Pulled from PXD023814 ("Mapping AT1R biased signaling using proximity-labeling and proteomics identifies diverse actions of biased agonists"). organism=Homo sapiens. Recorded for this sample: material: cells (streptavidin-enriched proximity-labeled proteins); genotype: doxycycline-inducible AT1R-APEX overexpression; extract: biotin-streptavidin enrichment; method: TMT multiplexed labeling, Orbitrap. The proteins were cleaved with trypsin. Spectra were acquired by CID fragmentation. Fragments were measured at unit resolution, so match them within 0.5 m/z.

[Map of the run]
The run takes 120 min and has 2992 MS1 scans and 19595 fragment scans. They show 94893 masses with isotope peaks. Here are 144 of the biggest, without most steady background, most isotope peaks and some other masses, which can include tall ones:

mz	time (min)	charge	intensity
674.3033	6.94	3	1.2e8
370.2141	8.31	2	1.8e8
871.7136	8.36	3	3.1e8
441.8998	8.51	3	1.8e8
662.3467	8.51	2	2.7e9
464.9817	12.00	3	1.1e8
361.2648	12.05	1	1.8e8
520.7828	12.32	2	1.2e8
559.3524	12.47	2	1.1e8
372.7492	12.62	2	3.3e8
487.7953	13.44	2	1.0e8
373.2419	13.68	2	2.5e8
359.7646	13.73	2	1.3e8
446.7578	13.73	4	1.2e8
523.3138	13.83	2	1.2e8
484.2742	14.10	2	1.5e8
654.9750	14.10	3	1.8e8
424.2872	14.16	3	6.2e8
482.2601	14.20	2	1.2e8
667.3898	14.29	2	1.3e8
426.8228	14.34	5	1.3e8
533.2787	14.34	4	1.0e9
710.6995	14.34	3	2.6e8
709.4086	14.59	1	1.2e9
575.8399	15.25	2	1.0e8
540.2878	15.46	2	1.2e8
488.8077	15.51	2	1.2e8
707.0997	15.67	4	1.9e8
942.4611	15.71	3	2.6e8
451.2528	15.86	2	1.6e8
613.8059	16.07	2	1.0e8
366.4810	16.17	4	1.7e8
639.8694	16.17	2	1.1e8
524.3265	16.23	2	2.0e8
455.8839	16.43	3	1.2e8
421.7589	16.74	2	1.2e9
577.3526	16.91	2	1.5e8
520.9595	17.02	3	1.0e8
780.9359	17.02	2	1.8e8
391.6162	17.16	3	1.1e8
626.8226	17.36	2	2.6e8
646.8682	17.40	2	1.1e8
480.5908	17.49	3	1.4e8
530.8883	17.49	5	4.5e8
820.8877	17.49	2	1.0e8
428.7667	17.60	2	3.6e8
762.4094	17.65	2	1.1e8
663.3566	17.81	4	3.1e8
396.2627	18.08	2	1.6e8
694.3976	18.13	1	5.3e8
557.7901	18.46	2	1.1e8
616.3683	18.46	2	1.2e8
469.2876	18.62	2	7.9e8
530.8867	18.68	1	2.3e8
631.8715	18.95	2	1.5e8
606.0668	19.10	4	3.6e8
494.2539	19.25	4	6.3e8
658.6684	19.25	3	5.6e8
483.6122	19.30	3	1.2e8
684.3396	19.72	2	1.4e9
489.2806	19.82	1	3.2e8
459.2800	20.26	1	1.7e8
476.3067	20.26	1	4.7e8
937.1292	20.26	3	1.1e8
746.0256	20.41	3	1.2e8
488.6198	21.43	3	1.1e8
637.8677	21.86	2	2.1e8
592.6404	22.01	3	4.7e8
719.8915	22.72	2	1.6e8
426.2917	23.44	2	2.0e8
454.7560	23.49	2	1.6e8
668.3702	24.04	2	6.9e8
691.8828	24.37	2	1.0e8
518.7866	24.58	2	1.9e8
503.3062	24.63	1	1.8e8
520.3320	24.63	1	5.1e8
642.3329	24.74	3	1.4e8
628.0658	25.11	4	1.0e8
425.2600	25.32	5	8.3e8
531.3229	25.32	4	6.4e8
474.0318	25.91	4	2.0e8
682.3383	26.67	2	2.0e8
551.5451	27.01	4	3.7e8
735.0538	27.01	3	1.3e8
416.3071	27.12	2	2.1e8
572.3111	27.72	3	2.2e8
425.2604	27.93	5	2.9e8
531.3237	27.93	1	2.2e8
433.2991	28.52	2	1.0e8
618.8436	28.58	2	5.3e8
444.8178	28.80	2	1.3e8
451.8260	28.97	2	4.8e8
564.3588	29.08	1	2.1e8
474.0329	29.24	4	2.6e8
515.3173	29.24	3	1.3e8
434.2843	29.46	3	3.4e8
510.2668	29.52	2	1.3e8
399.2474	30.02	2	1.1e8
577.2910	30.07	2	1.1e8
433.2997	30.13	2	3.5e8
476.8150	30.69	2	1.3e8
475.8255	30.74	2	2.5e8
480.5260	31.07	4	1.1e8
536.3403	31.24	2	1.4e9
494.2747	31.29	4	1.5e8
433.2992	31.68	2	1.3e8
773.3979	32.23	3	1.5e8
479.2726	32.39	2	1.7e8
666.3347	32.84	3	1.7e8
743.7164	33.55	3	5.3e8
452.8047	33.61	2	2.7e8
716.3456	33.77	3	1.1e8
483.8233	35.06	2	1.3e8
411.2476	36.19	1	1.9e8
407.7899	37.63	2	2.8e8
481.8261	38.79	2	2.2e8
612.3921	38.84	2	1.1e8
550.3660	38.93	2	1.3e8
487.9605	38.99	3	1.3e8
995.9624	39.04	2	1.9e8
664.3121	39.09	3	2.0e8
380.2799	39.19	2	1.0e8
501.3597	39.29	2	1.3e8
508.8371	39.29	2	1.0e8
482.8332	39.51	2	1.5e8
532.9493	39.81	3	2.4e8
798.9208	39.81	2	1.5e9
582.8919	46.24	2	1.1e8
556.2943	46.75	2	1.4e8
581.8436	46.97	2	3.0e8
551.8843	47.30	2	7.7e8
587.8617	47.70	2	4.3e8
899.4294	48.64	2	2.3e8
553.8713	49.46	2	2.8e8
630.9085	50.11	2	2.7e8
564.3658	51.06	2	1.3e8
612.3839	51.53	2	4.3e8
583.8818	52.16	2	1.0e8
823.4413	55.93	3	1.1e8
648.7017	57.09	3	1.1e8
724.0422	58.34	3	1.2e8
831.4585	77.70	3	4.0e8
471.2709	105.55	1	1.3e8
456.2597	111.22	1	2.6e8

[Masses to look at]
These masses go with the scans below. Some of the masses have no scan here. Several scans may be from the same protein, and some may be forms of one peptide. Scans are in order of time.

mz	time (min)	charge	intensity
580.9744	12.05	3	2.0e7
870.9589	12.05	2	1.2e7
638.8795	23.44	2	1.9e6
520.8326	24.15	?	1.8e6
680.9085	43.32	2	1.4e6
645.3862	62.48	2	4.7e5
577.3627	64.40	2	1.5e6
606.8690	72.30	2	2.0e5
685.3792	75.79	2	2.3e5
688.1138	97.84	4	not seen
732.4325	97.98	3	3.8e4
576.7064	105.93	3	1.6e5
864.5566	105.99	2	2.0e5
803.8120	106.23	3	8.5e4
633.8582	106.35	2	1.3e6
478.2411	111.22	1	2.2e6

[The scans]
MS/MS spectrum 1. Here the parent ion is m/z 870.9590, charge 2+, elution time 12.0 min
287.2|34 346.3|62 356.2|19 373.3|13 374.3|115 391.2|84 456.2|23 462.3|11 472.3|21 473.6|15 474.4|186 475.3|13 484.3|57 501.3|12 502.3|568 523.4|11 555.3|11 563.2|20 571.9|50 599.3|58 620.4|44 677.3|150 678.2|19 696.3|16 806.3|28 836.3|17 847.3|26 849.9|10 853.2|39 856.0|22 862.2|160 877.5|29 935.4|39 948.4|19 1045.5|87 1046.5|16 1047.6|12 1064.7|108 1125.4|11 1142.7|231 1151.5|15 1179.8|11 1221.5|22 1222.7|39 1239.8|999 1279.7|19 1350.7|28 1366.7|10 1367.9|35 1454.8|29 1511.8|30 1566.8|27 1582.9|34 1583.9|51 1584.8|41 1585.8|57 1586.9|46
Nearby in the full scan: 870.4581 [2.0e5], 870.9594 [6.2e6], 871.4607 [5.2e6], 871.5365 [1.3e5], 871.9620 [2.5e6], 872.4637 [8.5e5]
Proposed sequence: [TMT6plex]-GSQPPPAAESQSSLR
Match confidence: 0.99
Source protein: Band 4.1-like protein 2 (EPB41L2, O43491)
Identified fragments: [(462.3, "y4"), (677.3, "y6"), (806.3, "y7"), (877.5, "y8"), (1045.5, "y10"), (1142.7, "y11"), (571.9, "y11++"), (1239.8, "y12"), (620.4, "y12++"), (1367.9, "y13"), (1454.8, "y14"), (287.2, "b1"), (374.3, "b2"), (502.3, "b3"), (599.3, "b4"), (935.4, "b8"), (1064.7, "b9"), (1279.7, "b11"), (1566.8, "b14"), (1221.5, "y12-H2O"), (1222.7, "y12-NH3"), (1350.7, "y13-NH3"), (484.3, "b3-H2O"), (346.3, "a2"), (474.4, "a3"), (862.2, "prec-H2O++"), (678.2, "y6 M+1")]

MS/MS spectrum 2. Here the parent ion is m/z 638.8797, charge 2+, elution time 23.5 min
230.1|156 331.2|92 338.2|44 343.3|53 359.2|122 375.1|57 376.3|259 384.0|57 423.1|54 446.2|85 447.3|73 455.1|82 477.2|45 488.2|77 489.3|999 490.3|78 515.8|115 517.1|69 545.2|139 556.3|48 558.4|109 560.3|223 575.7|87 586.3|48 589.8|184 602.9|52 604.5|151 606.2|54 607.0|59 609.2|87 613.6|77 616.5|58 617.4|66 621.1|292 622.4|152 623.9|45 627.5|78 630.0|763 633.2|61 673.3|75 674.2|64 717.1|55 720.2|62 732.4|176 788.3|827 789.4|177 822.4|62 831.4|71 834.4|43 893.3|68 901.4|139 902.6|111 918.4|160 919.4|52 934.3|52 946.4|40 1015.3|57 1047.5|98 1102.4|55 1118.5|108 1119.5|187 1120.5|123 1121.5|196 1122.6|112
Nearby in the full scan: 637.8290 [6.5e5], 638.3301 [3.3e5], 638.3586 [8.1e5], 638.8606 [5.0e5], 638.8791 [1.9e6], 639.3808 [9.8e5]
Proposed sequence: [TMT6plex]-ESVQDLK[TMT6plex]
Match confidence: 0.99
Source protein: Syntaxin-binding protein 4 (STXBP4, Q6ZWJ1)
Identified fragments: [(376.3, "y1"), (489.3, "y2"), (604.5, "y3"), (732.4, "y4"), (831.4, "y5"), (918.4, "y6"), (359.2, "b1"), (446.2, "b2"), (545.2, "b3"), (673.3, "b4"), (788.3, "b5"), (901.4, "b6"), (586.3, "y3-H2O"), (331.2, "a1"), (630.0, "prec-H2O++"), (490.3, "y2 M+1"), (789.4, "b5 M+1"), (919.4, "y6 M+1")]

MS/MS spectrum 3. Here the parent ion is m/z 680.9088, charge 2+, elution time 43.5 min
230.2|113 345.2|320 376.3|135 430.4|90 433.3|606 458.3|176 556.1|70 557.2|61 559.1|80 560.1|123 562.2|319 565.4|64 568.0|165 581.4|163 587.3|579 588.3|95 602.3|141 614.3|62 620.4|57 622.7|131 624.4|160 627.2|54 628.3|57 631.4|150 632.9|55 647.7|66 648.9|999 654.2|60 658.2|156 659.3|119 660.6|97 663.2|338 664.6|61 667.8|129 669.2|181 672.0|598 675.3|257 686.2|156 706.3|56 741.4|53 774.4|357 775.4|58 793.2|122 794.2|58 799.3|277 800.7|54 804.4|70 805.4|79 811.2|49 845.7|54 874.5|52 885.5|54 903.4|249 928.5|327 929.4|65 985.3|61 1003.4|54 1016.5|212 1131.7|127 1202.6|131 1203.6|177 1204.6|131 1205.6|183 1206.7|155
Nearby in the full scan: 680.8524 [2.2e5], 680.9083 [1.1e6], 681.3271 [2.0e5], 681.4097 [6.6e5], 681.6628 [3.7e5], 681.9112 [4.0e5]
Proposed sequence: [TMT6plex]-DIEVLEGK[TMT6plex]
Match confidence: 0.99
Source protein: Ankyrin-3 (ANK3, Q12955)
Identified fragments: [(376.3, "y1"), (433.3, "y2"), (562.2, "y3"), (675.3, "y4"), (774.4, "y5"), (903.4, "y6"), (1016.5, "y7"), (345.2, "b1"), (458.3, "b2"), (587.3, "b3"), (686.2, "b4"), (799.3, "b5"), (928.5, "b6"), (985.3, "b7"), (885.5, "y6-H2O"), (672.0, "prec-H2O++"), (588.3, "b3 M+1"), (775.4, "y5 M+1"), (929.4, "b6 M+1")]

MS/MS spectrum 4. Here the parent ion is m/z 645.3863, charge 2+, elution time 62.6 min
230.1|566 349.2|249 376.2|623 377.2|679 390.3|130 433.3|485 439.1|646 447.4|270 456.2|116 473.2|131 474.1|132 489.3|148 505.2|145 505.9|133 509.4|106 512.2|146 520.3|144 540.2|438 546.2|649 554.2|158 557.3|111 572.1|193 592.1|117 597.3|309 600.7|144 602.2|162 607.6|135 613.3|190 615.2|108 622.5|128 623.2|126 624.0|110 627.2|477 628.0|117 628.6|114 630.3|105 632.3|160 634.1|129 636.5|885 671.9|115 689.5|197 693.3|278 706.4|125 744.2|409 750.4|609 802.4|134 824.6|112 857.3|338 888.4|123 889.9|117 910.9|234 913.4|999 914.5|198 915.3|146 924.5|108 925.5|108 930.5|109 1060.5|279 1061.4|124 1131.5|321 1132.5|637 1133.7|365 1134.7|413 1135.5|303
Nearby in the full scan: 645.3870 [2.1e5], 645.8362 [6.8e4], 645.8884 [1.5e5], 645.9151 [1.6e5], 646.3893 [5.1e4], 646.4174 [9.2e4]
Proposed sequence: [TMT6plex]-FYGFLGK[TMT6plex]
Match confidence: 0.99
Source protein: Type-1 angiotensin II receptor (AGTR1, P30556)
Identified fragments: [(376.2, "y1"), (433.3, "y2"), (546.2, "y3"), (693.3, "y4"), (750.4, "y5"), (913.4, "y6"), (377.2, "b1"), (540.2, "b2"), (597.3, "b3"), (744.2, "b4"), (857.3, "b5"), (349.2, "a1"), (512.2, "a2"), (636.5, "prec-H2O++")]

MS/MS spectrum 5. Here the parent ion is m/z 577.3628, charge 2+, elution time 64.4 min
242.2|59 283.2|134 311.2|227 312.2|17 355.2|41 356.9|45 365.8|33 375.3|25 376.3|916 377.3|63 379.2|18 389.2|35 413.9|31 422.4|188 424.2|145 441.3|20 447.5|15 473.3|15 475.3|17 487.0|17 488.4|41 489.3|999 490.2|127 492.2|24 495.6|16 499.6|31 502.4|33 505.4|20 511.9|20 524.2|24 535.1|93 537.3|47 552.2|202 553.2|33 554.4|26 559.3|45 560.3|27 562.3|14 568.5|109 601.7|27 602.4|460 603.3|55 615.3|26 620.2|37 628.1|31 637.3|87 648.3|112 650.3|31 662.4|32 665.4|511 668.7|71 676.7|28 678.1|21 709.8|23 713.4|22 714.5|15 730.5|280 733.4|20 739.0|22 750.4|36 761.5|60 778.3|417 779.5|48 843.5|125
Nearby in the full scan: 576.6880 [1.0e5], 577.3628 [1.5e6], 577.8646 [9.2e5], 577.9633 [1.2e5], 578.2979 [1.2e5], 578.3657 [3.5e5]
Proposed sequence: YFLQLLK[TMT6plex]
Match confidence: 0.99
Source protein: Type-1 angiotensin II receptor (AGTR1, P30556)
Identified fragments: [(376.3, "y1"), (489.3, "y2"), (602.4, "y3"), (730.5, "y4"), (843.5, "y5"), (422.4, "y5++"), (311.2, "b2"), (424.2, "b3"), (552.2, "b4"), (665.4, "b5"), (778.3, "b6"), (713.4, "y4-NH3"), (535.1, "b4-NH3"), (648.3, "b5-NH3"), (761.5, "b6-NH3"), (283.2, "a2"), (637.3, "a5"), (568.5, "prec-H2O++"), (377.3, "y1 M+1"), (490.2, "y2 M+1"), (553.2, "b4 M+1"), (603.3, "y3 M+1"), (779.5, "b6 M+1")]

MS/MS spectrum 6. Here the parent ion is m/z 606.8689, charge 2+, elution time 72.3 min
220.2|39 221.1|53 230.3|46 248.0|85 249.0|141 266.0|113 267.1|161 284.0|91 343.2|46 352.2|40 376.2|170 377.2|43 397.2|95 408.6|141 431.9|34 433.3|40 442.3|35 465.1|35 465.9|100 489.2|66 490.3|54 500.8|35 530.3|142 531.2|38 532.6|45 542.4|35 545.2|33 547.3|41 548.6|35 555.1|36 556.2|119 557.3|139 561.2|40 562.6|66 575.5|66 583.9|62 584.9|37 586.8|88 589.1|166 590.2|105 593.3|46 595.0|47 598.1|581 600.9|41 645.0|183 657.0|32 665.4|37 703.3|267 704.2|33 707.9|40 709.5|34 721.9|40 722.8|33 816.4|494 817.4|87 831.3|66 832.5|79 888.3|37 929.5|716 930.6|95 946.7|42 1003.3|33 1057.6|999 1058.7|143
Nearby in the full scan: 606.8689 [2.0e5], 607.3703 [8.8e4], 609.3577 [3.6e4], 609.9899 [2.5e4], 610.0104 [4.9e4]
Proposed sequence: [TMT6plex]-IVNFLLQH
Match confidence: 0.99
Source protein: Ankyrin-3 (ANK3, Q12955)
Identified fragments: [(284.0, "y2"), (397.2, "y3"), (343.2, "b1"), (442.3, "b2"), (556.2, "b3"), (703.3, "b4"), (816.4, "b5"), (929.5, "b6"), (1057.6, "b7"), (266.0, "y2-H2O"), (267.1, "y2-NH3"), (598.1, "prec-H2O++"), (704.2, "b4 M+1"), (817.4, "b5 M+1"), (930.6, "b6 M+1"), (1058.7, "b7 M+1")]

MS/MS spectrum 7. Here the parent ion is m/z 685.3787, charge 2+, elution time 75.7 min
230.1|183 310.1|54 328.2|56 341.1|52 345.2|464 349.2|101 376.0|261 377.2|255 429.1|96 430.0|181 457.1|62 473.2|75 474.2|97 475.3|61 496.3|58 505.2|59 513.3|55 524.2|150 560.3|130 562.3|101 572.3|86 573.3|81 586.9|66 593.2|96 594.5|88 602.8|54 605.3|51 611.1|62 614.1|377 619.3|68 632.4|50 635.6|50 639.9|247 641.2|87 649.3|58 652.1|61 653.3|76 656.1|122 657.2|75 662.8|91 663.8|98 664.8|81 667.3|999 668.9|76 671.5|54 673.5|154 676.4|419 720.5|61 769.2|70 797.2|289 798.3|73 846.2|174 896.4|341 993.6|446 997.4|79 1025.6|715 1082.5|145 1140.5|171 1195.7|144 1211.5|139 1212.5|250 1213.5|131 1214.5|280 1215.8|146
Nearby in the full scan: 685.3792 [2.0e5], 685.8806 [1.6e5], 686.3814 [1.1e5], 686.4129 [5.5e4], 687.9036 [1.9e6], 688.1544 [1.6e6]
Proposed sequence: [TMT6plex]-FFC[Carbamidomethyl]IVEGLR
Match confidence: 0.99
Source protein: Protein diaphanous homolog 3 (DIAPH3, Q9NSV4)
Identified fragments: [(345.2, "y3"), (474.2, "y4"), (846.2, "y7"), (993.6, "y8"), (524.2, "b2"), (797.2, "b4"), (896.4, "b5"), (1025.6, "b6"), (1082.5, "b7"), (1195.7, "b8"), (328.2, "y3-NH3"), (457.1, "y4-NH3"), (349.2, "a1"), (496.3, "a2"), (656.1, "a3"), (997.4, "a6"), (676.4, "prec-H2O++"), (798.3, "b4 M+1")]

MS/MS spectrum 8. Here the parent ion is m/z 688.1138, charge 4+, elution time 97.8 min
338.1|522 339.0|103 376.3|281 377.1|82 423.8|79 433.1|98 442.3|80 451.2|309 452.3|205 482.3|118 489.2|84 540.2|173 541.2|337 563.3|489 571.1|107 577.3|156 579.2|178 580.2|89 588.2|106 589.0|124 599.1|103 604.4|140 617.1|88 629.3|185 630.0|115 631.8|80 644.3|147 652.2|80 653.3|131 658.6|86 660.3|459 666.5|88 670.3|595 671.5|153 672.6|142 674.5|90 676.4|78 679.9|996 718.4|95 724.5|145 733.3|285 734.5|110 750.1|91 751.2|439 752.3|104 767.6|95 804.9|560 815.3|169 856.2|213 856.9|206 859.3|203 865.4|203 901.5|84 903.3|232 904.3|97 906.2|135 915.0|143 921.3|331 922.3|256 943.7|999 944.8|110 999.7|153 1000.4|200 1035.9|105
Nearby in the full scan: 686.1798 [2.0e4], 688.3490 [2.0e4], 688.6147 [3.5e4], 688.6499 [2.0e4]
Proposed sequence: [TMT6plex]-FWLADC[Carbamidomethyl]HQVLETVGLATQLYR
Match confidence: 0.99
Source protein: Ankyrin-3 (ANK3, Q12955)
Identified fragments: [(338.1, "y2"), (451.2, "y3"), (579.2, "y4"), (751.2, "y6"), (921.3, "y8"), (563.3, "b2"), (676.4, "b3"), (644.3, "b8++"), (865.4, "b12++"), (915.0, "b13++"), (943.7, "b14++"), (733.3, "y6-H2O"), (423.8, "y7-H2O++"), (433.1, "y3-H2O or y7++"), (580.2, "y4 M+1"), (734.5, "y6-H2O M+1"), (752.3, "y6 M+1")]

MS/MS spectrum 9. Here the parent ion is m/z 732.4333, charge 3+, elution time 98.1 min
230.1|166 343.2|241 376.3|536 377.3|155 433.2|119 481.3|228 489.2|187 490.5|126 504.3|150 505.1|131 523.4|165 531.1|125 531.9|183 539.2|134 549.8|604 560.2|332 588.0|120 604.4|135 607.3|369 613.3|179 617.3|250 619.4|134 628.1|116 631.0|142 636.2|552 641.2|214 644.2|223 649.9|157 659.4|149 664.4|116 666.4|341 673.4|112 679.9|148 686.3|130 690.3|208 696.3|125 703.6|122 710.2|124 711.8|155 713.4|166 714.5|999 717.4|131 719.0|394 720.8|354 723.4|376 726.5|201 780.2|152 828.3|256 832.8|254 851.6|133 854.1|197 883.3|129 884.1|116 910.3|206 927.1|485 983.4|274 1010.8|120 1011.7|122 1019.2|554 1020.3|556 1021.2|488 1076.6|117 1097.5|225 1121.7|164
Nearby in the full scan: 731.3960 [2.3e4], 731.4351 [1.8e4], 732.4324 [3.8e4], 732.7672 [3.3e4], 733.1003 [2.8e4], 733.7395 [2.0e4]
Proposed sequence: [TMT6plex]-LSTPIAGLDNINVFLK[TMT6plex], carrying a sodium ion in place of a proton (+21.982 Da) at an undetermined site
Match confidence: 0.90
Source protein: LIM domain only protein 7 (LMO7, Q8WWI1)
Identified fragments: [(376.3, "y1"), (489.2, "y2"), (636.2, "y3"), (1076.6, "y7"), (607.3, "y8++"), (832.8, "y13++"), (927.1, "y15++"), (343.2, "b1"), (531.1, "b3"), (560.2, "b9++"), (617.3, "b10++"), (854.1, "b14++"), (619.4, "y3-NH3"), (717.4, "y4-H2O"), (723.4, "b5-H2O"), (726.5, "prec-H2O+++"), (377.3, "y1 M+1")]

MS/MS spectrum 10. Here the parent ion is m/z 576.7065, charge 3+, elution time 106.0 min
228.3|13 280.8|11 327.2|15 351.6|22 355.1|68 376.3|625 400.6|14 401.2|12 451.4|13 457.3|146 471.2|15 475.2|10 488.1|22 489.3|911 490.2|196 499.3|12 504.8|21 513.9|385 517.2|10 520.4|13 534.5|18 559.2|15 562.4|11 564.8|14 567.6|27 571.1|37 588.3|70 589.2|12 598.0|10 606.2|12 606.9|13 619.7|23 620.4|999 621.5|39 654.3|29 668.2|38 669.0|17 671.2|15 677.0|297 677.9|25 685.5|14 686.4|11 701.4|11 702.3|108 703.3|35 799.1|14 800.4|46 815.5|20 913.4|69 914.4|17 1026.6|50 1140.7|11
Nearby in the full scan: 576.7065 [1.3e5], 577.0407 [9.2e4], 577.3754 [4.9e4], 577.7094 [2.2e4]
Proposed sequence: [TMT6plex]-TVLQELINVLK[TMT6plex]
Match confidence: 0.99
Source protein: Kinesin-like protein KIF11 (KIF11, P52732)
Identified fragments: [(376.3, "y1"), (489.3, "y2"), (588.3, "y3"), (702.3, "y4"), (351.6, "y4++"), (800.4, "b5"), (913.4, "b6"), (457.3, "b6++"), (1026.6, "b7"), (513.9, "b7++"), (620.4, "b9++"), (677.0, "b10++"), (654.3, "b4-NH3"), (504.8, "b7-H2O++"), (490.2, "y2 M+1"), (589.2, "y3 M+1"), (703.3, "y4 M+1"), (914.4, "b6 M+1")]

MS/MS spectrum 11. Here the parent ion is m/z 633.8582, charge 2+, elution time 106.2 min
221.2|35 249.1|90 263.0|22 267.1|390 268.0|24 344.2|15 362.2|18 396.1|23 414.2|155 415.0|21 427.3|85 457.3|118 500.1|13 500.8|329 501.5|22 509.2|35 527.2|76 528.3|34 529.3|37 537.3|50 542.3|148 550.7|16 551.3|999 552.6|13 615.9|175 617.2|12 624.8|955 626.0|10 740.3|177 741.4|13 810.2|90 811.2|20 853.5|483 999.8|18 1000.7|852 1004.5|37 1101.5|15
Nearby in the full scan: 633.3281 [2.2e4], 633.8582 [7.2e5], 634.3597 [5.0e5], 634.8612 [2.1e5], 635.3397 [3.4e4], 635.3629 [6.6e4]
Proposed sequence: [TMT6plex]-NLPWLFTF
Match confidence: 0.99
Source protein: Band 4.1-like protein 2 (EPB41L2, O43491)
Identified fragments: [(267.1, "y2"), (414.2, "y3"), (527.2, "y4"), (810.2, "y6"), (344.2, "b1"), (457.3, "b2"), (740.3, "b4"), (853.5, "b5"), (1000.7, "b6"), (249.1, "y2-H2O"), (396.1, "y3-H2O"), (509.2, "y4-H2O"), (537.3, "b3-NH3"), (624.8, "prec-H2O++"), (415.0, "y3 M+1"), (528.3, "y4 M+1"), (741.4, "b4 M+1"), (811.2, "y6 M+1")]

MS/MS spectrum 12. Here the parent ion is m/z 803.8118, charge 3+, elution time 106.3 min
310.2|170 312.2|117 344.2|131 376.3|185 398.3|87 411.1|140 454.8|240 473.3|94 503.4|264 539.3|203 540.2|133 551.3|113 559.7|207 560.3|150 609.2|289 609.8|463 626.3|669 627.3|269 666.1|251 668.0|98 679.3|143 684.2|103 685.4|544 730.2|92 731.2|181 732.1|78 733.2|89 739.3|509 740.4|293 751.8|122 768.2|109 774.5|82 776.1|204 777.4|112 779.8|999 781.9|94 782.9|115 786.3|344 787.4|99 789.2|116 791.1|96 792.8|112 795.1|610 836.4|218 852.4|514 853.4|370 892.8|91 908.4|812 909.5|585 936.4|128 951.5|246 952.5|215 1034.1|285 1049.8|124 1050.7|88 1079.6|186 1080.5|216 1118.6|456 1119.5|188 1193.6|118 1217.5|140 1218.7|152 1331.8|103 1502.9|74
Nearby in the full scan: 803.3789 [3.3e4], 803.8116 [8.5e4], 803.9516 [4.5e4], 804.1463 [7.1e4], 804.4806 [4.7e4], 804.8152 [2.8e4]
Proposed sequence: [TMT6plex]-NPPEQLPIVLQVLLSQVHR
Match confidence: 0.99
Source protein: Regulatory-associated protein of mTOR (RPTOR, Q8N122)
Identified fragments: [(312.2, "y2"), (411.1, "y3"), (539.3, "y4"), (626.3, "y5"), (739.3, "y6"), (852.4, "y7"), (951.5, "y8"), (1079.6, "y9"), (751.8, "y13++"), (1034.1, "y18++"), (344.2, "b1"), (908.4, "b6"), (454.8, "b6++"), (1217.5, "b9"), (609.8, "b9++"), (666.1, "b10++"), (779.8, "b12++"), (836.4, "b13++"), (1049.8, "b17++"), (777.4, "b5-H2O"), (398.3, "y10+++ or b5++"), (936.4, "y16++ or b15++"), (1118.6, "b8 or b18++"), (627.3, "y5 M+1"), (740.4, "y6 M+1"), (909.5, "b6 M+1")]

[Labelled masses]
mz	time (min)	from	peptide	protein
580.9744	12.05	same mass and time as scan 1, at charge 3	[TMT6plex]-GSQPPPAAESQSSLR	EPB41L2
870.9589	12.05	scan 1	[TMT6plex]-GSQPPPAAESQSSLR	EPB41L2
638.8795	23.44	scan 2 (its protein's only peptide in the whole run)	[TMT6plex]-ESVQDLK[TMT6plex]	STXBP4 (rests on one peptide)
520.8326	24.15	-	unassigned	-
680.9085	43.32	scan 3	[TMT6plex]-DIEVLEGK[TMT6plex]	ANK3
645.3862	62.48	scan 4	[TMT6plex]-FYGFLGK[TMT6plex]	AGTR1
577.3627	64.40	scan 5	YFLQLLK[TMT6plex]	AGTR1
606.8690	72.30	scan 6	[TMT6plex]-IVNFLLQH	ANK3
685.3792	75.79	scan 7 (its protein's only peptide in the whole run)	[TMT6plex]-FFC[Carbamidomethyl]IVEGLR	DIAPH3 (rests on one peptide)
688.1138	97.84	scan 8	[TMT6plex]-FWLADC[Carbamidomethyl]HQVLETVGLATQLYR	ANK3
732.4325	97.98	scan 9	[TMT6plex]-LSTPIAGLDNINVFLK[TMT6plex] plus a sodium ion in place of a proton (+21.982 Da), site not determined	LMO7
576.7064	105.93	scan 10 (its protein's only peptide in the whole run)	[TMT6plex]-TVLQELINVLK[TMT6plex]	KIF11 (rests on one peptide)
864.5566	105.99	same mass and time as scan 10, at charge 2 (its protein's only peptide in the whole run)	[TMT6plex]-TVLQELINVLK[TMT6plex]	KIF11 (rests on one peptide)
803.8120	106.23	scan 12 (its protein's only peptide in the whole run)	[TMT6plex]-NPPEQLPIVLQVLLSQVHR	RPTOR (rests on one peptide)
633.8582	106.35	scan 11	[TMT6plex]-NLPWLFTF	EPB41L2
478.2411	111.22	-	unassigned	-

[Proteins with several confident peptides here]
- Scans 1 and 11: 2 peptides of Band 4.1-like protein 2 (EPB41L2, O43491). These scans cover residues 46-60 and 285-292 of its 1005 residues.
- Scans 3, 6 and 8: 3 peptides of Ankyrin-3 (ANK3, Q12955). These scans cover residues 745-752, 1283-1303 and 1356-1363 of its 4377 residues.
- Scans 4 and 5: 2 peptides of Type-1 angiotensin II receptor (AGTR1, P30556). These scans cover residues 301-307 and 312-318 of its 359 residues.